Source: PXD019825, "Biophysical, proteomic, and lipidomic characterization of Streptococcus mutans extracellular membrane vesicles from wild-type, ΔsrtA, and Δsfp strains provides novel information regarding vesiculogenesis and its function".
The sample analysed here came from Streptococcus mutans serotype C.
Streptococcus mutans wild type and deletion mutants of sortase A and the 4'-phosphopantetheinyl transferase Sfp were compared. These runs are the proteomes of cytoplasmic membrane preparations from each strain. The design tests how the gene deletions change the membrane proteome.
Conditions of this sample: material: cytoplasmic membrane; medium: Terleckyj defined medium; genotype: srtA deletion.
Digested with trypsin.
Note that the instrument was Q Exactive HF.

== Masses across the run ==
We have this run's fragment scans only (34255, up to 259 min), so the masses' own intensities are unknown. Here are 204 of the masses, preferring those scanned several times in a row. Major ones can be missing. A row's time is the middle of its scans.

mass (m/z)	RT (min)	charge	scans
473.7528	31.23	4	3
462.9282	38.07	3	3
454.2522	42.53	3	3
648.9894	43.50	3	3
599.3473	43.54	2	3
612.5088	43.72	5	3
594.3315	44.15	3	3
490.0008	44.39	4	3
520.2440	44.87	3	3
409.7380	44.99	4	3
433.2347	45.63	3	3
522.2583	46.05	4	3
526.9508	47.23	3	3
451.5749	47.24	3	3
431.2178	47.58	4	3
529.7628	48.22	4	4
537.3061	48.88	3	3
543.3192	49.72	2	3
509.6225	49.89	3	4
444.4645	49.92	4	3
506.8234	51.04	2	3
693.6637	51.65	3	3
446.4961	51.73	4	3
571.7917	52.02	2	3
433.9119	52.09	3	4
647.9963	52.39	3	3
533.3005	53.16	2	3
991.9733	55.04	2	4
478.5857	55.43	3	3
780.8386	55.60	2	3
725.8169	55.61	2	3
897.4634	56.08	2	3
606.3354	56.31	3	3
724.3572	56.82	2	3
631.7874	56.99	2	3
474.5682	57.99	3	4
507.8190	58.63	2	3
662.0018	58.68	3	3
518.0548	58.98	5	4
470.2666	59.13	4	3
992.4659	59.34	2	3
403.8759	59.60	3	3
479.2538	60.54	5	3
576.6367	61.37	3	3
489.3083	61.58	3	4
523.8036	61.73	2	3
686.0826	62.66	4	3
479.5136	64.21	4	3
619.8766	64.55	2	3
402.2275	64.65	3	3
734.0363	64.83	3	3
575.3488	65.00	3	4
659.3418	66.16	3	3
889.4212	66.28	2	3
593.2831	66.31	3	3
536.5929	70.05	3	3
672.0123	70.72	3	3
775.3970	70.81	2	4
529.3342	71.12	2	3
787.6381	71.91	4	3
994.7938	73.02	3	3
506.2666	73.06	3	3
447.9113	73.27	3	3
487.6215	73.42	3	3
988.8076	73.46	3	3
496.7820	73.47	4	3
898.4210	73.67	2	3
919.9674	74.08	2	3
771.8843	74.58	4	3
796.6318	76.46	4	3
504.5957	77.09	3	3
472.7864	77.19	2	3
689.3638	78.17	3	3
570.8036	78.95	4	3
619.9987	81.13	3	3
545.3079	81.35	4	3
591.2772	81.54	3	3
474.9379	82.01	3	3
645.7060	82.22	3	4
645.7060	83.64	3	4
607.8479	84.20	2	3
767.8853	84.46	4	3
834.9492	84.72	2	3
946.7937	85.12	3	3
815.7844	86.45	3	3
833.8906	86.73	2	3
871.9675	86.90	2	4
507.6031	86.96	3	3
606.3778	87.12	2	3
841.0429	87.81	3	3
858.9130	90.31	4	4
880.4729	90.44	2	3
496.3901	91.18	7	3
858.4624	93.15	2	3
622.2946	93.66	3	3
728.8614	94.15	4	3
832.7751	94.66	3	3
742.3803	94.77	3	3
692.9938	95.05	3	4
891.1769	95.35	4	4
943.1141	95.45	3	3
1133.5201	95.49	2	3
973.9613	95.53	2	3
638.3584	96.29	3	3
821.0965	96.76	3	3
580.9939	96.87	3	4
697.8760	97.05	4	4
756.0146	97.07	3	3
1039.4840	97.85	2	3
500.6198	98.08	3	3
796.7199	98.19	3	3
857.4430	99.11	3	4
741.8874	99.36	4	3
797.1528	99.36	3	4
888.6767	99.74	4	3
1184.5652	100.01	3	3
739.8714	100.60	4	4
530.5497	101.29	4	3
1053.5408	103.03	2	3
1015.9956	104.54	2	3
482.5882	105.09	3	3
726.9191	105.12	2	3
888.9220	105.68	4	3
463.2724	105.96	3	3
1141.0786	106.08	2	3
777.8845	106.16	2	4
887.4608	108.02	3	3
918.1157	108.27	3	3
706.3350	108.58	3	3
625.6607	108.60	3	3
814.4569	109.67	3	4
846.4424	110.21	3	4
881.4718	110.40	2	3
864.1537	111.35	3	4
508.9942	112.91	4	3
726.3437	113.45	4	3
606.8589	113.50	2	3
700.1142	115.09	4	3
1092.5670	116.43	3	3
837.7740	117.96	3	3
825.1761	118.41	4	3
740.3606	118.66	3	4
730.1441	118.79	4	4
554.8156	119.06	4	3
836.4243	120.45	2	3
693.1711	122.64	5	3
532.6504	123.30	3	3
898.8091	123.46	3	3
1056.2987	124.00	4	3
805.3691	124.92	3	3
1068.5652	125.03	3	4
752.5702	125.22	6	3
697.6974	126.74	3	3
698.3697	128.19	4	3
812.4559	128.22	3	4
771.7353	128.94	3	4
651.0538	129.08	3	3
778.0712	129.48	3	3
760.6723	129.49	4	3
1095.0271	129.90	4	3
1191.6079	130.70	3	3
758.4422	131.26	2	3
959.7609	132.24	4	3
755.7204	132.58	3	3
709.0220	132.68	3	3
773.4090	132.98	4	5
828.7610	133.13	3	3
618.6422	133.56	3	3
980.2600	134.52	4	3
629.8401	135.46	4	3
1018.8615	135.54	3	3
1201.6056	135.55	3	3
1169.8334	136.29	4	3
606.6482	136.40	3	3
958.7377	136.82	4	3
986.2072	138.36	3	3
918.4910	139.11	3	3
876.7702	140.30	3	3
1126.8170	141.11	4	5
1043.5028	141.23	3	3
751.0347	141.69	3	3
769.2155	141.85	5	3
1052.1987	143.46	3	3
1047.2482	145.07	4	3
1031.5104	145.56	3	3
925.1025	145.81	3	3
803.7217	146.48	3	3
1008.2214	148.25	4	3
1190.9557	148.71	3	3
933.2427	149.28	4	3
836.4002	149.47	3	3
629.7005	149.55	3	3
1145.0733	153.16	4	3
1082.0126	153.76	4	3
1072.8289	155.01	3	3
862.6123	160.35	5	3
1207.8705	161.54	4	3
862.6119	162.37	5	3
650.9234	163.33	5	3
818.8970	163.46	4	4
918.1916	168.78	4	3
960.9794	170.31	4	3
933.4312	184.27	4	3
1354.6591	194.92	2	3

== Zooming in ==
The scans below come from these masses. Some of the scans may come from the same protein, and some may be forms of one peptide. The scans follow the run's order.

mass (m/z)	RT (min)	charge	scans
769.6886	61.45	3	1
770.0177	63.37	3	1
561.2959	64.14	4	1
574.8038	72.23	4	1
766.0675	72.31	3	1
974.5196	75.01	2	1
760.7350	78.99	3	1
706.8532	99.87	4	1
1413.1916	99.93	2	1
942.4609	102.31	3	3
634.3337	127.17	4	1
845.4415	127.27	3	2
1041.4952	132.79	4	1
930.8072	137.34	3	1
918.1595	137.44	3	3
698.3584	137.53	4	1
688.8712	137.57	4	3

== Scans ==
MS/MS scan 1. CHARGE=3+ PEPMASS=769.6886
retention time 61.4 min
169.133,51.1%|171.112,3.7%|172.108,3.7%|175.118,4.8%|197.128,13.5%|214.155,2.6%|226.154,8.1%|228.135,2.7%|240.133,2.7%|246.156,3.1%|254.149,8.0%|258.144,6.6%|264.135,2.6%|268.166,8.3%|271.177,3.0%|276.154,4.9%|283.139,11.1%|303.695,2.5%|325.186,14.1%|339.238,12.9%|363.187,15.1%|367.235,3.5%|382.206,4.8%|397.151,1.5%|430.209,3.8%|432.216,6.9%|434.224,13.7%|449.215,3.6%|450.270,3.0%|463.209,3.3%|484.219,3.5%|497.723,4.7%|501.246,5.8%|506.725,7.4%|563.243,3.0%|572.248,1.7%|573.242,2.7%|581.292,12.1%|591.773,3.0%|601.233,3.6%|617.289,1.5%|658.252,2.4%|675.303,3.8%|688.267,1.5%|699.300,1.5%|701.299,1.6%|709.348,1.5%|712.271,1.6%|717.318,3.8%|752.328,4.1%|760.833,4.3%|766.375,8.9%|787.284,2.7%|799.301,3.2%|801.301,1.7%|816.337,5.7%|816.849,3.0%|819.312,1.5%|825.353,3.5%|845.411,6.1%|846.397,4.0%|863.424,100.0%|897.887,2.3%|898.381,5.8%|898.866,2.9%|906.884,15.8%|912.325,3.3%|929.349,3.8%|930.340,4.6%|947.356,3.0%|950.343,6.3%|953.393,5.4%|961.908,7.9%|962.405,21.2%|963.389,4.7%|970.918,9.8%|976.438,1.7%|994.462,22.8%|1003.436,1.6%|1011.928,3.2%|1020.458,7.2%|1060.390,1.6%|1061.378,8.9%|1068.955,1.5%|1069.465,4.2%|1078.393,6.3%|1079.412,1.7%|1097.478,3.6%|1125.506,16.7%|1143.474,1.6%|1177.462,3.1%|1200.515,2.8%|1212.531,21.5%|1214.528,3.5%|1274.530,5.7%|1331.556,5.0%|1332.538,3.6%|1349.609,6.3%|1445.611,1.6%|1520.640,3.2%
Assignment: LGPVQYEGNHSMMPGQFASEK
Certainty: confident, 99%
Fragment ions: y8+ = 863.424 | internal PV-CO = 169.133 | y9+ = 994.462 | y11+ = 1212.531 | y17-NH3++ = 962.405 | y10+ = 1125.506 | y16++ = 906.884 | y3+ = 363.187 | internal PVQ = 325.186 | y4+ = 434.224 | internal PV = 197.128 | a4+ = 339.238 | y5+ = 581.292 | internal PGQ = 283.139 | y17++ = 970.918 | y7+ = 766.375 | b3+ = 268.166 | internal GPV = 254.149 | y17-H2O++ = 961.908 | y18++ = 1020.458 | y8++ = 432.216 | y2-H2O+ = 258.144 | y12+ = 1349.609 | y8-H2O+ = 845.411 | y16-NH3++ = 898.381 | internal PGQFA = 501.246 | y15-H2O++ = 816.337 | y2+ = 276.154 | internal GPVQ = 382.206 | y14++ = 760.833 | y14-NH3++ = 752.328 | y8-NH3+ = 846.397 | y12++ = 675.303 | internal PGQF = 430.209 | b2+ = 171.112 | y20++ = 1097.478 | y15++ = 825.353 | b4+ = 367.235 | y18-NH3++ = 1011.928 | y14+ = 1520.640 | b11++ = 591.773 | y15-NH3++ = 816.849 | internal VQ = 228.135 | y16-H2O++ = 897.887 | y9-H2O+ = 976.438 | y13-H2O+ = 1445.611 | internal PVQYE = 617.289 | y6+ = 709.348

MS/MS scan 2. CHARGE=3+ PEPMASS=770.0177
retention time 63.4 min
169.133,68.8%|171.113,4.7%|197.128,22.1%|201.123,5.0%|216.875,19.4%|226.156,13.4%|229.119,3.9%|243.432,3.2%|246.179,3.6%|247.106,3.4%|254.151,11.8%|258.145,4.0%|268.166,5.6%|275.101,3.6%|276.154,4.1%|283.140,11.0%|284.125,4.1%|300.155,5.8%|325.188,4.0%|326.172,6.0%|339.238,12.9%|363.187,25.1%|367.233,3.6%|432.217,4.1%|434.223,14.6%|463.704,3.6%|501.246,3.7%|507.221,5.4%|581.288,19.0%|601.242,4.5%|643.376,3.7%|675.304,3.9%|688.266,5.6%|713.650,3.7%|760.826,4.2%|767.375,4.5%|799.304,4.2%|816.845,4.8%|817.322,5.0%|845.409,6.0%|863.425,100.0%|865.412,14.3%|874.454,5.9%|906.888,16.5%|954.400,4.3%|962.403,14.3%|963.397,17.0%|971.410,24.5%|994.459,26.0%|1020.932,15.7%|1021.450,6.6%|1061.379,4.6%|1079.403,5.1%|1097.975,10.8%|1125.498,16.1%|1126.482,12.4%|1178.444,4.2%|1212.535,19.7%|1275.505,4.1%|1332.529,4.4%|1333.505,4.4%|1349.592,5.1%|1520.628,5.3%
Relative to scan 1, the neutral mass is about 0.99 Da heavier. Recurring here: scan 1's y8++, y9+, y10+, y11+, y12+, y12++, y14++ and y16++. Shifted by that mass, divided by the ion's charge: that scan's y17++ to 971.410, y18++ to 1020.932, y20++ to 1097.975.
Assignment: LGPVQ(+0.98)YEGNHSMMPGQFASEK
Certainty: probable, 85%
Could also be: LGPVQYEGN(+0.98)HSMMPGQFASEK (unlikely, 10%)
Fragment ions (top candidate): y8+ = 863.425 | internal PV-CO = 169.133 | y9+ = 994.459 | y3+ = 363.187 | y17++ = 971.410 | internal PV = 197.128 | y11+ = 1212.535 | y5+ = 581.288 | y16++ = 906.888 | y10+ = 1125.498 | y18++ = 1020.932 | y4+ = 434.223 | y17-H2O++ = 962.403 | a4+ = 339.238 | internal GPV = 254.151 | internal PGQ = 283.140 | y20++ = 1097.975 | internal PVQ(+0.98) = 326.172 | b8+ = 845.409 | b3+ = 268.166 | y12+ = 1349.592 | internal VQ(+0.98)-CO = 201.123 | y15-NH3++ = 816.845 | b2+ = 171.113 | y14++ = 760.826 | y8++ = 432.217 | y2+ = 276.154 | y2-H2O+ = 258.145 | y12++ = 675.304 | internal VQ(+0.98) = 229.119 | internal PGQFA = 501.246 | b4+ = 367.233

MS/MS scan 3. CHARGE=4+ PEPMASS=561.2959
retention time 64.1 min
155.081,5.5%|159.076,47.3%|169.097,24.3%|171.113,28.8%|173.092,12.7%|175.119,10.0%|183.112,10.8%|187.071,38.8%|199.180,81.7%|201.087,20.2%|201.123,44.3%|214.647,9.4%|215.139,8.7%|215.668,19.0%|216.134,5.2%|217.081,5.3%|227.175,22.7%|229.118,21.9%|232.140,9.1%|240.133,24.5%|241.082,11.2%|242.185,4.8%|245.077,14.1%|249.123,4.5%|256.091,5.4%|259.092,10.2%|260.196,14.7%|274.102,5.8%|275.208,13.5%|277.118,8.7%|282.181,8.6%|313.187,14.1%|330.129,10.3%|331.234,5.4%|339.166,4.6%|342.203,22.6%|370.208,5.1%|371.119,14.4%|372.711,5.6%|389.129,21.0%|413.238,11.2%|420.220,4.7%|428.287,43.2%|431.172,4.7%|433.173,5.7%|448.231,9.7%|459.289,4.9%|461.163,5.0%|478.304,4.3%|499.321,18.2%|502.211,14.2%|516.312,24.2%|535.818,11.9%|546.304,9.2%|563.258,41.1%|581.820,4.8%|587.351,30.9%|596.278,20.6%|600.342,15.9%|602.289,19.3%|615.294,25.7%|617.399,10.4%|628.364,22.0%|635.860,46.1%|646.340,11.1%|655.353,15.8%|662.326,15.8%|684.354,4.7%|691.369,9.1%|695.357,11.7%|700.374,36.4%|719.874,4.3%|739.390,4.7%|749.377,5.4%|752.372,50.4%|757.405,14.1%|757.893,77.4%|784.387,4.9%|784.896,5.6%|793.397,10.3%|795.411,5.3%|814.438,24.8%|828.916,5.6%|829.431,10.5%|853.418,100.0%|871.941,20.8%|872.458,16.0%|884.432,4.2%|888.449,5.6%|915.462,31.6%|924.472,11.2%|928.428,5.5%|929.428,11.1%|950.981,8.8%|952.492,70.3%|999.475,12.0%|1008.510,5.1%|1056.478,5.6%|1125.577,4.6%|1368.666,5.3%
Assignment: IIDASDIDEAEDRVIAGPSKK
Certainty: confident, 99%
Fragment ions: a2+ = 199.180 | y14++ = 757.893 | y12++ = 635.860 | y13++ = 700.374 | y17++ = 915.462 | y6+ = 587.351 | b6+ = 615.294 | y15++ = 814.438 | y5+ = 516.312 | b2+ = 227.175 | b3+ = 342.203 | internal DASD = 389.129 | y16++ = 871.941 | y11++ = 600.342 | internal PSK = 313.187 | y2+ = 275.208 | y19-H2O++ = 999.475 | y10++ = 535.818 | b4+ = 413.238 | internal EAE = 330.129 | y13-H2O++ = 691.369 | y18++ = 950.981 | internal DAS = 274.102 | y14-NH3++ = 749.377 | internal DAS-H2O = 256.091 | internal GPSK = 370.208 | y19++ = 1008.510 | y4+ = 459.289 | y9++ = 478.304
Probable co-eluting peptide: EKKPAAHVFTAEFEAEEMEEAPAIK (5+, m/z 561.28): y2+ = 260.196 | y3+ = 331.234 | y4+ = 428.287 | y5+ = 499.321 | y6+ = 628.364 | y7+ = 757.405 | y8+ = 888.449

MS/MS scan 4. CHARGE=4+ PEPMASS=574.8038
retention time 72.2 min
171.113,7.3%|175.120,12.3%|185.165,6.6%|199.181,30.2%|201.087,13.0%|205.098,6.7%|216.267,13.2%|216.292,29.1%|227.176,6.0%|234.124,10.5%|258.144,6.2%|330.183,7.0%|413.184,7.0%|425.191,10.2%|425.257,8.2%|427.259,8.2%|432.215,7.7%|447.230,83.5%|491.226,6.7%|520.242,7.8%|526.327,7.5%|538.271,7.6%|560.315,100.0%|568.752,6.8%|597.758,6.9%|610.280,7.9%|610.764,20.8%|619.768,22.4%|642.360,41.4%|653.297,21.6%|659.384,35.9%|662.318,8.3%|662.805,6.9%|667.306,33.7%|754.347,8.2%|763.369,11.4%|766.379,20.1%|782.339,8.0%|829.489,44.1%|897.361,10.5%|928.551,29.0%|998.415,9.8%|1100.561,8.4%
Assignment: QM(+15.99)IAYHEAGHTIVGLVLSNAR
Certainty: probable, 90%
Fragment ions: y5+ = 560.315 | y4+ = 447.230 | y8+ = 829.489 | y6-NH3+ = 642.360 | y6+ = 659.384 | y9+ = 928.551 | b11-NH3++ = 619.768 | internal EA = 201.087 | y1+ = 175.120 | b14-NH3++ = 754.347 | y12+++ = 427.259 | internal GL = 171.113 | b10-H2O++ = 568.752

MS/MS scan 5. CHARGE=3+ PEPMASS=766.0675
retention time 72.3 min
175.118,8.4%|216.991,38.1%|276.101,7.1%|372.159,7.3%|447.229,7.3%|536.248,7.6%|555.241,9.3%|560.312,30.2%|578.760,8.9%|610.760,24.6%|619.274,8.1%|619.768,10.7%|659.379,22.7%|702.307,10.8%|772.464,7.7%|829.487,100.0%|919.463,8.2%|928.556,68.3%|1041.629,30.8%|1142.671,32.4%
Same neutral mass as scan 4, in a different charge state and at about the same time. Shared peaks include that scan's y1+, y4+, y5+, y6+, y8+ and y9+.
Assignment: QM(+15.99)IAYHEAGHTIVGLVLSNAR
Certainty: confident, 99%
Fragment ions: y8+ = 829.487 | y9+ = 928.556 | y11+ = 1142.671 | y10+ = 1041.629 | y5+ = 560.312 | y6+ = 659.379 | b11-NH3++ = 619.768 | y1+ = 175.118 | b11-H2O++ = 619.274 | y7+ = 772.464 | b3-NH3+ = 372.159 | y4+ = 447.229 | b2+ = 276.101

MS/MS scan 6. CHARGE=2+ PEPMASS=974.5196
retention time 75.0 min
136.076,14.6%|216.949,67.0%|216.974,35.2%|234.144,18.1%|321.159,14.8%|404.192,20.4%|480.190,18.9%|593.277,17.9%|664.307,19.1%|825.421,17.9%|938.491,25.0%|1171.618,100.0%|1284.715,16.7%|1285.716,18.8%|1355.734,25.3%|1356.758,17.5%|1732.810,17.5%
Assignment: AGGYMIALPKEDQNLLSK
Certainty: probable, 90%
Fragment ions: y10+ = 1171.618 | y12+ = 1355.734 | b7+ = 664.307 | b5+ = 480.190 | y11+ isotope = 1285.716 | y2+ = 234.144 | b6+ = 593.277 | y11+ = 1284.715 | Imm-Y = 136.076

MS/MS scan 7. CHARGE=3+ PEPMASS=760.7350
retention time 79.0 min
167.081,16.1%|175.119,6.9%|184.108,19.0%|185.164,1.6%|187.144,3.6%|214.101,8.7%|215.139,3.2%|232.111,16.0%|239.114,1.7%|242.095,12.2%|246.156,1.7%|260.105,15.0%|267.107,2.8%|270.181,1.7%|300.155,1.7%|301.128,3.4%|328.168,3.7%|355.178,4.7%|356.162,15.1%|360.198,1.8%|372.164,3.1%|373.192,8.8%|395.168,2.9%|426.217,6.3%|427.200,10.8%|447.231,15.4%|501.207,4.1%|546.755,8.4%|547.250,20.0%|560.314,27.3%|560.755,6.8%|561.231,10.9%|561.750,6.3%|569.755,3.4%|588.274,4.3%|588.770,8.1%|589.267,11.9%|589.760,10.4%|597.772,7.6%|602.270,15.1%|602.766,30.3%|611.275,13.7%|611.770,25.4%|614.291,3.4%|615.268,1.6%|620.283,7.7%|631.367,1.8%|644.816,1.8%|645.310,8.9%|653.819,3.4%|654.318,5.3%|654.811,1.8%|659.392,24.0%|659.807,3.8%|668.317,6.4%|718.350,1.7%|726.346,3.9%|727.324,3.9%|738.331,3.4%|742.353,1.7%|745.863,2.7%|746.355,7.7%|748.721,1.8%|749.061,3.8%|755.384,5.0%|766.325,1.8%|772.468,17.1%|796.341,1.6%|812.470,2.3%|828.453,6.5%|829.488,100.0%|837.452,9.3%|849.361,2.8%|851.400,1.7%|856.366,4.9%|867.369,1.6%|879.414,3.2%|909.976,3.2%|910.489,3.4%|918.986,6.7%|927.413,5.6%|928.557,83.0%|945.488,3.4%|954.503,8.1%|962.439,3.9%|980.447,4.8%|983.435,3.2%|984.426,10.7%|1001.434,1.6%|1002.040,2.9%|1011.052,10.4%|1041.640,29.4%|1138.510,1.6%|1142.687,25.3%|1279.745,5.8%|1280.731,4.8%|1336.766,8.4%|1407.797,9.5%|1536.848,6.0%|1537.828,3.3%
Compared with scan 5, this peptide measures about 16.00 Da lighter. Shared peaks include that scan's y1+, y4+, y5+, y7+, y8+, y9+, y10+ and y11+. Shifted by that mass: scan 5's b2+ to 260.105.
Assignment: QMIAYHEAGHTIVGLVLSNAR
Certainty: confident, 99%
Fragment ions: y8+ = 829.488 | y9+ = 928.557 | y10+ = 1041.640 | y5+ = 560.314 | b11-NH3++ = 611.770 | y11+ = 1142.687 | y7+ = 772.468 | a2+ = 232.111 | y4+ = 447.231 | b3-NH3+ = 356.162 | b2+ = 260.105 | b11-H2O++ = 611.275 | b2-H2O+ = 242.095 | b4-NH3+ = 427.200 | b9-NH3+ = 984.426 | y19++ = 1011.052 | y14+ = 1407.797 | y16++ = 837.452 | b3+ = 373.192 | y13+ = 1336.766 | y18++ = 954.503 | b11++ = 620.283 | b14-NH3++ = 746.355 | y1+ = 175.119 | b10-H2O++ = 560.755 | y17++ = 918.986 | y16-H2O++ = 828.453 | b12-NH3++ = 668.317 | b4-H2O+ = 426.217 | y15+ = 1536.848 | y12+ = 1279.745 | b8-NH3+ = 927.413 | b7-NH3+ = 856.366 | b3-H2O+ = 355.178 | internal AYHE = 501.207 | b6-NH3+ = 727.324 | internal TI-CO = 187.144 | b10++ = 569.755 | internal YH = 301.128 | internal TI = 215.139 | y17-H2O++ = 909.976 | b9-H2O+ = 983.435 | internal AYH = 372.164 | internal HEAG = 395.168 | y19-H2O++ = 1002.040 | internal HE = 267.107 | b14-H2O++ = 745.863 | y8-NH3+ = 812.470 | y12-H2O++ = 631.367 | y3+ = 360.198 | internal IVG = 270.181 | y2+ = 246.156 | internal HT = 239.114 | b10+ = 1138.510

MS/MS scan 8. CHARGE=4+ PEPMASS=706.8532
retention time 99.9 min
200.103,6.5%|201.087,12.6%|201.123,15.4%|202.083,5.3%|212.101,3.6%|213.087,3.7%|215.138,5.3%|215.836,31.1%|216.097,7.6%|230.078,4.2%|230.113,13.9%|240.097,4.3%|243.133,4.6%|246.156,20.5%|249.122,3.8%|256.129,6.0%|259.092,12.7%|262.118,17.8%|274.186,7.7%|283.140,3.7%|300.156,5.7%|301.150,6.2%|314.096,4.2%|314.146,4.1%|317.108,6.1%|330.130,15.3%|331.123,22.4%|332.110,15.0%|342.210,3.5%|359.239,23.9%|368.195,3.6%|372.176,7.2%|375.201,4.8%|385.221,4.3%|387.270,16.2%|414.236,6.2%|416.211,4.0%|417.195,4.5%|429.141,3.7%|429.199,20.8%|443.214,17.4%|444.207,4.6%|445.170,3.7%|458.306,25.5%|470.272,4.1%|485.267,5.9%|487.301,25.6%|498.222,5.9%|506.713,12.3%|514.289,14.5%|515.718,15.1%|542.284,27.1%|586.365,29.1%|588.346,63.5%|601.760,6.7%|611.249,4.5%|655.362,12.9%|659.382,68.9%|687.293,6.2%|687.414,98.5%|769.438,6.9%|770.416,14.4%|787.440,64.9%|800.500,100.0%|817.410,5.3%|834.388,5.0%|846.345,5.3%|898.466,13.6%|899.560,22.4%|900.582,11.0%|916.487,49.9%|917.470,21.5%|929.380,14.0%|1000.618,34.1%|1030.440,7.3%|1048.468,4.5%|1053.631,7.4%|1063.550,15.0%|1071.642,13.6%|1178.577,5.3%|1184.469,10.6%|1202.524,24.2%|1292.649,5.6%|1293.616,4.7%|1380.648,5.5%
Assignment: VAEEIIFNAQTTGASNDFEQATQLAR
Certainty: probable, 90%
Fragment ions: y6+ = 659.382 | y7+ = 787.440 | y5+ = 588.346 | b8+ = 916.487 | b5+ = 542.284 | y4+ = 487.301 | y3+ = 359.239 | b4+ = 429.199 | y2+ = 246.156 | internal AEEI = 443.214 | internal AEE = 330.130 | y9+ = 1063.550 | a5+ = 514.289 | y7-NH3+ = 770.416 | internal TGA = 230.113 | b8-H2O+ = 898.466 | b6+ = 655.362 | internal GAS = 216.097 | internal EEI = 372.176 | y7-H2O+ = 769.438 | internal AQT = 301.150 | internal ATQL = 414.236 | internal SND = 317.108 | b3+ = 300.156 | y10+ = 1178.577 | internal IFN = 375.201 | y7-H2O++ = 385.221 | y4-NH3+ = 470.272 | internal NAQ = 314.146 | internal AQT-H2O = 283.140 | internal TGA-H2O = 212.101 | y3-NH3+ = 342.210

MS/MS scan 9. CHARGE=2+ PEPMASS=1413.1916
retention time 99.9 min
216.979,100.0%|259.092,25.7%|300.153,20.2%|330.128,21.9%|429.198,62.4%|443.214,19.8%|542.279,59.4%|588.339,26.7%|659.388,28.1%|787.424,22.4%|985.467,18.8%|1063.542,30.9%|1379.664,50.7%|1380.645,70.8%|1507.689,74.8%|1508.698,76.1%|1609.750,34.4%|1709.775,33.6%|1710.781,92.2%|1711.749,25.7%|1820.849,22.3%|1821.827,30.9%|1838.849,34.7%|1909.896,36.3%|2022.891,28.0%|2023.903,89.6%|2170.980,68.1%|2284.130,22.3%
Compared with scan 8, the neutral mass is about 0.98 Da heavier. Recurring here: scan 8's b3+, b4+, b5+, y5+, y6+ and y9+.
Assignment: VAEEIIFNAQTTGASN(+0.98)DFEQATQLAR
Certainty: likely, 80%
Fragment ions: y16+ = 1710.781 | y19+ = 2023.903 | y14+ = 1508.698 | y12+ = 1380.645 | y20+ = 2170.980 | b4+ = 429.198 | b5+ = 542.279 | b18+ = 1909.896 | y17+ = 1838.849 | y15+ = 1609.750 | y9+ = 1063.542 | y17-NH3+ = 1821.827 | y6+ = 659.388 | y5+ = 588.339 | internal EE = 259.092 | y21+ = 2284.130 | y17-H2O+ = 1820.849 | internal AEE = 330.128 | b3+ = 300.153 | internal AEEI = 443.214

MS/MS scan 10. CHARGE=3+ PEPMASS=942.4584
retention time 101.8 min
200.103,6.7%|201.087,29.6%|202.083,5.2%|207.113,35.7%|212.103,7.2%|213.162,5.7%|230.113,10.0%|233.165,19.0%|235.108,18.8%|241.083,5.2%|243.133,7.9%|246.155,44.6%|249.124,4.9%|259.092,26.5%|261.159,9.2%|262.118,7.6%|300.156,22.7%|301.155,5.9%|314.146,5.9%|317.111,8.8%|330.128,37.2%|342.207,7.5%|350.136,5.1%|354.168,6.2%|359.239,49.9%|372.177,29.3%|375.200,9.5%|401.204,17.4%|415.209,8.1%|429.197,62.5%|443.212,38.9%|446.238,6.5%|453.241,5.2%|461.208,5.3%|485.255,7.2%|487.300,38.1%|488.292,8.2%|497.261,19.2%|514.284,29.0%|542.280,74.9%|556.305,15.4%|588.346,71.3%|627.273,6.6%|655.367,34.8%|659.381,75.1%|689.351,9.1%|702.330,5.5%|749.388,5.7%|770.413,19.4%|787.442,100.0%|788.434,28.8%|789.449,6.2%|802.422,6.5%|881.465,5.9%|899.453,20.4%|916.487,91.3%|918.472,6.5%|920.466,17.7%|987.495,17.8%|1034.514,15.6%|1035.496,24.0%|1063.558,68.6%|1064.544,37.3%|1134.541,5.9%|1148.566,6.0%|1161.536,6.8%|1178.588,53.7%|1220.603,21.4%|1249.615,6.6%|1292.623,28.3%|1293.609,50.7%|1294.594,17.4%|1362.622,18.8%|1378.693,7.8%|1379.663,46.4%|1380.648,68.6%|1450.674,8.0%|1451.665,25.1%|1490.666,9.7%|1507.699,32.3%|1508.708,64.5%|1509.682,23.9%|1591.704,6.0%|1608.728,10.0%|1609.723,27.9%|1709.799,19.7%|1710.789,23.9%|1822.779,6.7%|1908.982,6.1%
Relative to scan 8, this peptide measures about 0.97 Da heavier. The peaks in common include that scan's y2+, y3+, y4+, y5+, y6+, y7+, y9+ and y10+.
Assignment: VAEEIIFNAQTTGASN(+0.98)DFEQATQLAR
Certainty: likely, 75%
Could also be: VAEEIIFN(+0.98)AQTTGASNDFEQATQLAR (unlikely, 10%)
Fragment ions (top candidate): y7+ = 787.442 | b8+ = 916.487 | y6+ = 659.381 | b5+ = 542.280 | y5+ = 588.346 | y9+ = 1063.558 | y12+ = 1380.648 | y14+ = 1508.708 | b4+ = 429.197 | y10+ = 1178.588 | y11+ = 1293.609 | y3+ = 359.239 | y2+ = 246.155 | internal AEEI = 443.212 | y4+ = 487.300 | internal AEE = 330.128 | b6+ = 655.367 | internal AE = 201.087 | internal EEI = 372.177 | a5+ = 514.284 | y15+ = 1609.723 | internal EE = 259.092 | y13+ = 1451.665 | y16+ = 1710.789 | b3+ = 300.156 | b8-NH3+ = 899.453 | y7-NH3+ = 770.413 | internal IF-CO = 233.165 | y12-H2O+ = 1362.622 | a4+ = 401.204 | internal QT = 230.113 | y14-H2O+ = 1490.666 | internal IFN = 375.200 | internal IF = 261.159 | internal EI = 243.133 | internal FN = 262.118 | internal QT-H2O = 212.103 | y10-NH3+ = 1161.536 | internal AQ = 200.103 | b7+ = 802.422 | internal IFNA = 446.238 | internal EEI-H2O = 354.168 | y15-H2O+ = 1591.704 | internal NAQ = 314.146 | internal EE-H2O = 241.083

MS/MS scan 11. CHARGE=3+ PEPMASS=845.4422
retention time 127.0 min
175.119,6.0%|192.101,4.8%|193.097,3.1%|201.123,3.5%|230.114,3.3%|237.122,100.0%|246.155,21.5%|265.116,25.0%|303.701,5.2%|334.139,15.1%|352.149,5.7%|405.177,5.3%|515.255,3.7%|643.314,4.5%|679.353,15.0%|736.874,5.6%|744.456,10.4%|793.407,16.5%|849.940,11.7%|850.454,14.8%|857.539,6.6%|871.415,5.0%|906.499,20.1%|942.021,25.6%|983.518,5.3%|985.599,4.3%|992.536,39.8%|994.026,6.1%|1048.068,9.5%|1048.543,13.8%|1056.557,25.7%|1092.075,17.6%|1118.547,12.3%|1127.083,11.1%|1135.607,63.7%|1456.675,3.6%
Assignment: TYSAQTALLIDEEVRELLNEAR
Certainty: confident, 99%
Fragment ions: a2+ = 237.122 | y20++ = 1135.607 | y17++ = 992.536 | y18++ = 1056.557 | y16++ = 942.021 | b2+ = 265.116 | y2+ = 246.155 | y15++ = 906.499 | y19++ = 1092.075 | y13++ = 793.407 | b3-H2O+ = 334.139 | y11++ = 679.353 | y14++ = 849.940 | y20-NH3++ = 1127.083 | y18-NH3++ = 1048.068 | y1+ = 175.119 | b3+ = 352.149 | y12++ = 736.874 | y8-NH3+ = 983.518 | b4-H2O+ = 405.177 | internal QT = 230.114

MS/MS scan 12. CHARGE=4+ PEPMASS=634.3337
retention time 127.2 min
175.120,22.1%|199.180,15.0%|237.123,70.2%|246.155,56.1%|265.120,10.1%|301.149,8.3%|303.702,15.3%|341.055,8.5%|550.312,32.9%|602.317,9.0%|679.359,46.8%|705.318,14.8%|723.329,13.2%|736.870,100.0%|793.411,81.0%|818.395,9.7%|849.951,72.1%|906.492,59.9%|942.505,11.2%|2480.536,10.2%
The same neutral mass as scan 11, in a different charge state and at about the same time. Recurring here: scan 11's b2+, y1+, y2+, y11++, y12++, y13++, y14++ and y15++.
Assignment: TYSAQTALLIDEEVRELLNEAR
Certainty: probable, 90%
Fragment ions: y12++ = 736.870 | y13++ = 793.411 | y14++ = 849.951 | a2+ = 237.123 | y15++ = 906.492 | y2+ = 246.155 | y11++ = 679.359 | y9++ = 550.312 | y1+ = 175.120 | b7-H2O+ = 705.318 | b7+ = 723.329 | b2+ = 265.120 | b8-H2O+ = 818.395 | y5+ = 602.317 | internal AQT = 301.149

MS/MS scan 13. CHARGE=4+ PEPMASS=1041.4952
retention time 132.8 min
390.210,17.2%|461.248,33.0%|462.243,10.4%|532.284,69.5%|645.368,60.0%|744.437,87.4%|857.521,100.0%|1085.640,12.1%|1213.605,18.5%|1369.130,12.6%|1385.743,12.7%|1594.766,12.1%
Assignment: GAGM(+15.99)GGGNDEREQTLNQLLIEMDGFEGNENIIVIAATNR
Certainty: unlikely, 30%
Could also be: GAGMGGGNDEREQTLNQLLIEM(+15.99)DGFEGNENIIVIAATNR (unlikely, 30%)
Fragment ions (top candidate): y8+ = 857.521 | y7+ = 744.437 | y5+ = 532.284 | y6+ = 645.368 | y4+ = 461.248 | y3+ = 390.210

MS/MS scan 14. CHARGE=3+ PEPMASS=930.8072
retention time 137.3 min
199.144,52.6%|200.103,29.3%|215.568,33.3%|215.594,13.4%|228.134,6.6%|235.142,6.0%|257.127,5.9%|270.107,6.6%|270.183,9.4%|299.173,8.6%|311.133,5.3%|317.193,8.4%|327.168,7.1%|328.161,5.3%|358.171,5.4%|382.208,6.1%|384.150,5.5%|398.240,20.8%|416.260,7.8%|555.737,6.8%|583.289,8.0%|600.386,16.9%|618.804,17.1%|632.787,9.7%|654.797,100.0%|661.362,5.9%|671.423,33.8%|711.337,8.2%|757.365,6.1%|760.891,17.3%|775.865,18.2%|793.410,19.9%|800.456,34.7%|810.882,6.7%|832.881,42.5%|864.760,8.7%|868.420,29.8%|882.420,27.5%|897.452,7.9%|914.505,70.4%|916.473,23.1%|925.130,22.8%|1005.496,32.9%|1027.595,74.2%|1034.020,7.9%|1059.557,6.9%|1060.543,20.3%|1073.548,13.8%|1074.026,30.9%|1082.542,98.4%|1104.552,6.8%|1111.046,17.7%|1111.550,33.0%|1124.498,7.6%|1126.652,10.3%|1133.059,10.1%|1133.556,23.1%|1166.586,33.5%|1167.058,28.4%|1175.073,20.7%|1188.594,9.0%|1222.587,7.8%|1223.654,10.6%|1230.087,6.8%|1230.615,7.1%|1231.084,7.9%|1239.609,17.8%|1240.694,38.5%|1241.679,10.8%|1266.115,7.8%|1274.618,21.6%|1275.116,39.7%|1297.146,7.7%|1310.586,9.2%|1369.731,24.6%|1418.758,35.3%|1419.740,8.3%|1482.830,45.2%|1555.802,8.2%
Assignment: VVAQQTPGFVGADLENVLNEAALVAAR with a calcium ion in place of two protons (+37.947 Da); the site is not settled
Certainty: probable, 90%
Fragment ions: y21++ = 1082.542 | y10+ = 1027.595 | y9+ = 914.505 | b2+ = 199.144 | y14+ = 1482.830 | y12+ = 1240.694 | y8+ = 800.456 | y7+ = 671.423 | y19++ = 1005.496 | y21-NH3++ = 1074.026 | internal AQ = 200.103 | y17++ = 882.420 | y13+ = 1369.731 | y22++ isotope = 1133.556 | precursor-NH3+++ = 925.130 | b4+ = 398.240 | y6+ = 600.386 | y21-H2O++ = 1073.548 | y12-NH3+ = 1223.654 | y11+ = 1126.652 | y22++ = 1133.059 | b3+ = 270.183 | y23-NH3++ = 1188.594 | y25+++ = 864.760 | internal VAQ = 299.173 | y3+ = 317.193 | y20++ = 1034.020 | y4+ = 416.260 | internal QTP = 327.168 | internal LN = 228.134 | internal QQT = 358.171 | internal AQQ = 328.161

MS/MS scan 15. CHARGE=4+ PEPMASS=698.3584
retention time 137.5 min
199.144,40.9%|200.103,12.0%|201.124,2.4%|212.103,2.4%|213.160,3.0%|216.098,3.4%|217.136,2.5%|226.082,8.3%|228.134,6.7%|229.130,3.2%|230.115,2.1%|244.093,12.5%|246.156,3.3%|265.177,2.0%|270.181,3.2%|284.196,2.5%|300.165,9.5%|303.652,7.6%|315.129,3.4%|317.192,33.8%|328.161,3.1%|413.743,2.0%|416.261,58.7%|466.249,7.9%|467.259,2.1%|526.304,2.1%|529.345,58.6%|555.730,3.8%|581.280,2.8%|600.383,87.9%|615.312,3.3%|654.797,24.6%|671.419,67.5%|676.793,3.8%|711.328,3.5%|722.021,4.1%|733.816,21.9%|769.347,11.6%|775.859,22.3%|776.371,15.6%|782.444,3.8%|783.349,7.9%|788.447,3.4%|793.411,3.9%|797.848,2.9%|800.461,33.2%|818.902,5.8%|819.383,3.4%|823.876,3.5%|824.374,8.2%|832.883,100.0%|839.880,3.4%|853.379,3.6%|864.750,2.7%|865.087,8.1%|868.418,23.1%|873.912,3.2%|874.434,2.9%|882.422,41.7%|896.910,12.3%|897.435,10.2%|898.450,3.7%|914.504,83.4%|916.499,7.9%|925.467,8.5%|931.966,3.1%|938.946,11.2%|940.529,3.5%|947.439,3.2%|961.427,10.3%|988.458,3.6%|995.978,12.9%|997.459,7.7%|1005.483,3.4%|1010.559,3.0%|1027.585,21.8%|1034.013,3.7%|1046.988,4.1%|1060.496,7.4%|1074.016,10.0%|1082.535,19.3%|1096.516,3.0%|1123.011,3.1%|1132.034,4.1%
Same neutral mass as scan 14, in a different charge state and at about the same time. Shared peaks include scan 14's y4+, y6+, y7+, y8+, y9+, y10+, y20++ and y21++.
Assignment: VVAQQTPGFVGADLENVLNEAALVAAR plus a calcium ion in place of two protons (+37.947 Da), site not determined
Certainty: probable, 90%
Fragment ions: y6+ = 600.383 | y9+ = 914.504 | y7+ = 671.419 | y4+ = 416.261 | y5+ = 529.345 | b2+ = 199.144 | y3+ = 317.192 | y8+ = 800.461 | y10+ = 1027.585 | y21++ = 1082.535 | internal EN = 244.093 | internal AQ = 200.103 | y21-NH3++ = 1074.016 | y3-NH3+ = 300.165 | internal EN-H2O = 226.082 | internal LN = 228.134 | y8-H2O+ = 782.444 | y20++ = 1034.013 | internal EN-CO = 216.098 | internal NEA = 315.129 | y2+ = 246.156 | y2-NH3+ = 229.130 | y17-NH3++ = 873.912 | b3+ = 270.181 | y18++ = 931.966 | internal AQQ = 328.161 | y10-NH3+ = 1010.559 | internal VL = 213.160 | internal ALV = 284.196 | internal QT-H2O = 212.103 | internal QT = 230.115 | y5++ = 265.177

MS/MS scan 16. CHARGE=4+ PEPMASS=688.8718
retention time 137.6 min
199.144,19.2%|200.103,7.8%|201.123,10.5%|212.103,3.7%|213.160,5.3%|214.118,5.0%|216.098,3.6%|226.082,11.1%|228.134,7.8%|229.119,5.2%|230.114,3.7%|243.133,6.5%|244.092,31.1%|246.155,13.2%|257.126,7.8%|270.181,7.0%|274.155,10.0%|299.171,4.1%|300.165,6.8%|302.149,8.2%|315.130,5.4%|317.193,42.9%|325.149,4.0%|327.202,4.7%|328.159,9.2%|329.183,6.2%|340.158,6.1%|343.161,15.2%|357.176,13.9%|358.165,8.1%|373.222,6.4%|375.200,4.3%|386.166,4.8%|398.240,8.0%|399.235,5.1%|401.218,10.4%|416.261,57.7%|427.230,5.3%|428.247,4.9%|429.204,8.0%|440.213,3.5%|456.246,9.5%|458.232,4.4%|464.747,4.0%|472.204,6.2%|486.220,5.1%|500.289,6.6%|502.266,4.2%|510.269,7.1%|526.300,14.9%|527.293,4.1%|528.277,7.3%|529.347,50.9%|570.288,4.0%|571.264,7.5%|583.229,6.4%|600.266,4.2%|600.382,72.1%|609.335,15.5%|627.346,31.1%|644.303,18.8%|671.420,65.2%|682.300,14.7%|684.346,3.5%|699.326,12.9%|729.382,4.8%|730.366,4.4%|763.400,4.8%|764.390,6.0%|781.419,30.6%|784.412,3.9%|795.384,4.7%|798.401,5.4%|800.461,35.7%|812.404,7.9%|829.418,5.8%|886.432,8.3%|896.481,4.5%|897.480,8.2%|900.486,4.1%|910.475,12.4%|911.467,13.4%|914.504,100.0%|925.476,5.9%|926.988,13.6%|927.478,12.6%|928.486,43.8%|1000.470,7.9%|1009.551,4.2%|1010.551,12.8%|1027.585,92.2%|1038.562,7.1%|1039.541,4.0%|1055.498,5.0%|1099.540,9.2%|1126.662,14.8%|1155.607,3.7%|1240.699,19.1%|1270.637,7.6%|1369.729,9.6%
Against scan 14, the neutral mass is about 37.94 Da lighter. The peaks in common include scan 14's y4+, y6+, y7+, y8+, y9+, y10+, y11+ and y12+.
Assignment: VVAQQTPGFVGADLENVLNEAALVAAR
Certainty: confident, 99%
Fragment ions: y9+ = 914.504 | y10+ = 1027.585 | y6+ = 600.382 | y7+ = 671.420 | y4+ = 416.261 | y5+ = 529.347 | b9+ = 928.486 | y3+ = 317.193 | y8+ = 800.461 | internal EN = 244.092 | b6+ = 627.346 | b8+ = 781.419 | b2+ = 199.144 | y12+ = 1240.699 | b6-H2O+ = 609.335 | internal ENV = 343.161 | b5+ = 526.300 | y11+ = 1126.662 | internal LEN = 357.176 | b9-NH3+ = 911.467 | y2+ = 246.155 | b9-H2O+ = 910.475 | internal EN-H2O = 226.082 | internal DL-CO = 201.123 | internal PGFV = 401.218 | internal LENV = 456.246 | internal AQQ = 328.159 | internal PGF = 302.149 | y9-NH3+ = 897.480 | b4+ = 398.240 | internal QQ = 257.126 | internal AQ = 200.103 | internal LN = 228.134 | b13+ = 1270.637 | b3+ = 270.181 | y3-NH3+ = 300.165 | internal LE = 243.133 | internal DLEN = 472.204 | b8-NH3+ = 764.390 | internal NEA = 315.130 | internal VL = 213.160 | internal VAQQ = 427.230 | internal DL = 229.119 | y4-NH3+ = 399.235 | internal NV = 214.118 | internal NEAA = 386.166 | internal NVL = 327.202 | internal FVGA = 375.200 | b10-H2O+ = 1009.551 | internal VAQ = 299.171 | internal ENV-H2O = 325.149 | b12+ = 1155.607 | internal QT = 230.114 | internal QT-H2O = 212.103 | internal EN-CO = 216.098

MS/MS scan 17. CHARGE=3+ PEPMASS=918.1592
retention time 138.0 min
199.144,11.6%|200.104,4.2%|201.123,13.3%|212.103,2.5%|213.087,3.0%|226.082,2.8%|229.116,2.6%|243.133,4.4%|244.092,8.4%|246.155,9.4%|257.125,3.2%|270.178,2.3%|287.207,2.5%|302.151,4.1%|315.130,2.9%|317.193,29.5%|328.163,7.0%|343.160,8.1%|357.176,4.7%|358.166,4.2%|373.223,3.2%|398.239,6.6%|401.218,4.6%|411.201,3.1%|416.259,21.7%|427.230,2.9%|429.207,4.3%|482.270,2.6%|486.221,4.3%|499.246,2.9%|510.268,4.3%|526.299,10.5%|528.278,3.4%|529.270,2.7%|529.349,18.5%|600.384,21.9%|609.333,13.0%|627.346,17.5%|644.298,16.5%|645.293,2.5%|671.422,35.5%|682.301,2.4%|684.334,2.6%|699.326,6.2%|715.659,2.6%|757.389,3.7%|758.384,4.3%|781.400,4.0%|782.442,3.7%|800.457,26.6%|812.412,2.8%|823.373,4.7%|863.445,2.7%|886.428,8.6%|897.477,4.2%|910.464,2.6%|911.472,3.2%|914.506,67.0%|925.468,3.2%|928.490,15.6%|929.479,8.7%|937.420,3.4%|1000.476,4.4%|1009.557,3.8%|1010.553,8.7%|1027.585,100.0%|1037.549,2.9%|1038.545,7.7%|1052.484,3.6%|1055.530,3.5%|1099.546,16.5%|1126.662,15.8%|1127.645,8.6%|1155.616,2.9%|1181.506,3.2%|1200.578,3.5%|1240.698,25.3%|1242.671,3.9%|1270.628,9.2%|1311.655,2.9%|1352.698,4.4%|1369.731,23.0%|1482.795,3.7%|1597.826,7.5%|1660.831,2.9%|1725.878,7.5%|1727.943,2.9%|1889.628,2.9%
The same neutral mass as scan 16, in a different charge state and at about the same time. Shared peaks include scan 16's y5+, y6+, y7+, y8+, y9+, y10+, y11+ and y12+.
Assignment: VVAQQTPGFVGADLENVLNEAALVAAR
Certainty: confident, 99%
Fragment ions: y10+ = 1027.585 | y9+ = 914.506 | y7+ = 671.422 | y3+ = 317.193 | y8+ = 800.457 | y12+ = 1240.698 | y13+ = 1369.731 | y6+ = 600.384 | y4+ = 416.259 | y5+ = 529.349 | b6+ = 627.346 | y11+ = 1126.662 | b9+ = 928.490 | internal DL-CO = 201.123 | b6-H2O+ = 609.333 | b2+ = 199.144 | b5+ = 526.299 | y2+ = 246.155 | b13+ = 1270.628 | y10-NH3+ = 1010.553 | internal EN = 244.092 | internal ENV = 343.160 | b17+ = 1725.878 | y15+ = 1597.826 | internal AQQ = 328.163 | b4+ = 398.239 | internal LEN = 357.176 | internal PGFV = 401.218 | internal LE = 243.133 | y13-NH3+ = 1352.698 | internal AQQT = 429.207 | internal AQ = 200.104 | y9-NH3+ = 897.477 | internal PGF = 302.151 | b10-H2O+ = 1009.557 | y8-H2O+ = 782.442 | internal QQ = 257.125 | b9-NH3+ = 911.472 | internal NEA = 315.130 | internal VAQQ = 427.230 | b12+ = 1155.616 | internal EN-H2O = 226.082 | y17++ = 863.445 | b9-H2O+ = 910.464 | internal DL = 229.116 | b3+ = 270.178

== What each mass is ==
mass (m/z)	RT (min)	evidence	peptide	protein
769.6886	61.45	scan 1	LGPVQYEGNHSMMPGQFASEK	ftsH
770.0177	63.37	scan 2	LGPVQ(+0.98)YEGNHSMMPGQFASEK (site uncertain)	ftsH
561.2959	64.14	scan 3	IIDASDIDEAEDRVIAGPSKK	ftsH
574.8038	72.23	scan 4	QM(+15.99)IAYHEAGHTIVGLVLSNAR	ftsH
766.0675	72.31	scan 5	QM(+15.99)IAYHEAGHTIVGLVLSNAR	ftsH
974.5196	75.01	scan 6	AGGYMIALPKEDQNLLSK	ftsH
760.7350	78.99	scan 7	QMIAYHEAGHTIVGLVLSNAR	ftsH
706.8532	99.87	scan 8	VAEEIIFNAQTTGASNDFEQATQLAR	ftsH
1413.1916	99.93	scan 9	VAEEIIFNAQTTGASN(+0.98)DFEQATQLAR (uncertain)	ftsH, if the peptide is right
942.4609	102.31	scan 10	VAEEIIFNAQTTGASN(+0.98)DFEQATQLAR (site uncertain)	ftsH
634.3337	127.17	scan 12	TYSAQTALLIDEEVRELLNEAR	ftsH
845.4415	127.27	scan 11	TYSAQTALLIDEEVRELLNEAR	ftsH
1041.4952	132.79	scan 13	GAGM(+15.99)GGGNDEREQTLNQLLIEMDGFEGNENIIVIAATNR (only a guess)	ftsH, if the peptide is right
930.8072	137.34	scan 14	VVAQQTPGFVGADLENVLNEAALVAAR with a calcium ion in place of two protons (+37.947 Da); the site is not settled	ftsH
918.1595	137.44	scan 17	VVAQQTPGFVGADLENVLNEAALVAAR	ftsH
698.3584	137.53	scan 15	VVAQQTPGFVGADLENVLNEAALVAAR plus a calcium ion in place of two protons (+37.947 Da), site not determined	ftsH
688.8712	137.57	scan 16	VVAQQTPGFVGADLENVLNEAALVAAR	ftsH

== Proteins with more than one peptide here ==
- Scans 1, 2, 3, 4, 5, 6, 7, 8, 10, 11, 12, 14, 15, 16 and 17: 7 peptides of ATP-dependent zinc metalloprotease FtsH (ftsH, Q8DWM7). These scans cover residues 382-408, 413-433, 443-463, 476-493, 508-533 and 545-587 of its 656 residues. Scans 9 and 13 may belong here too.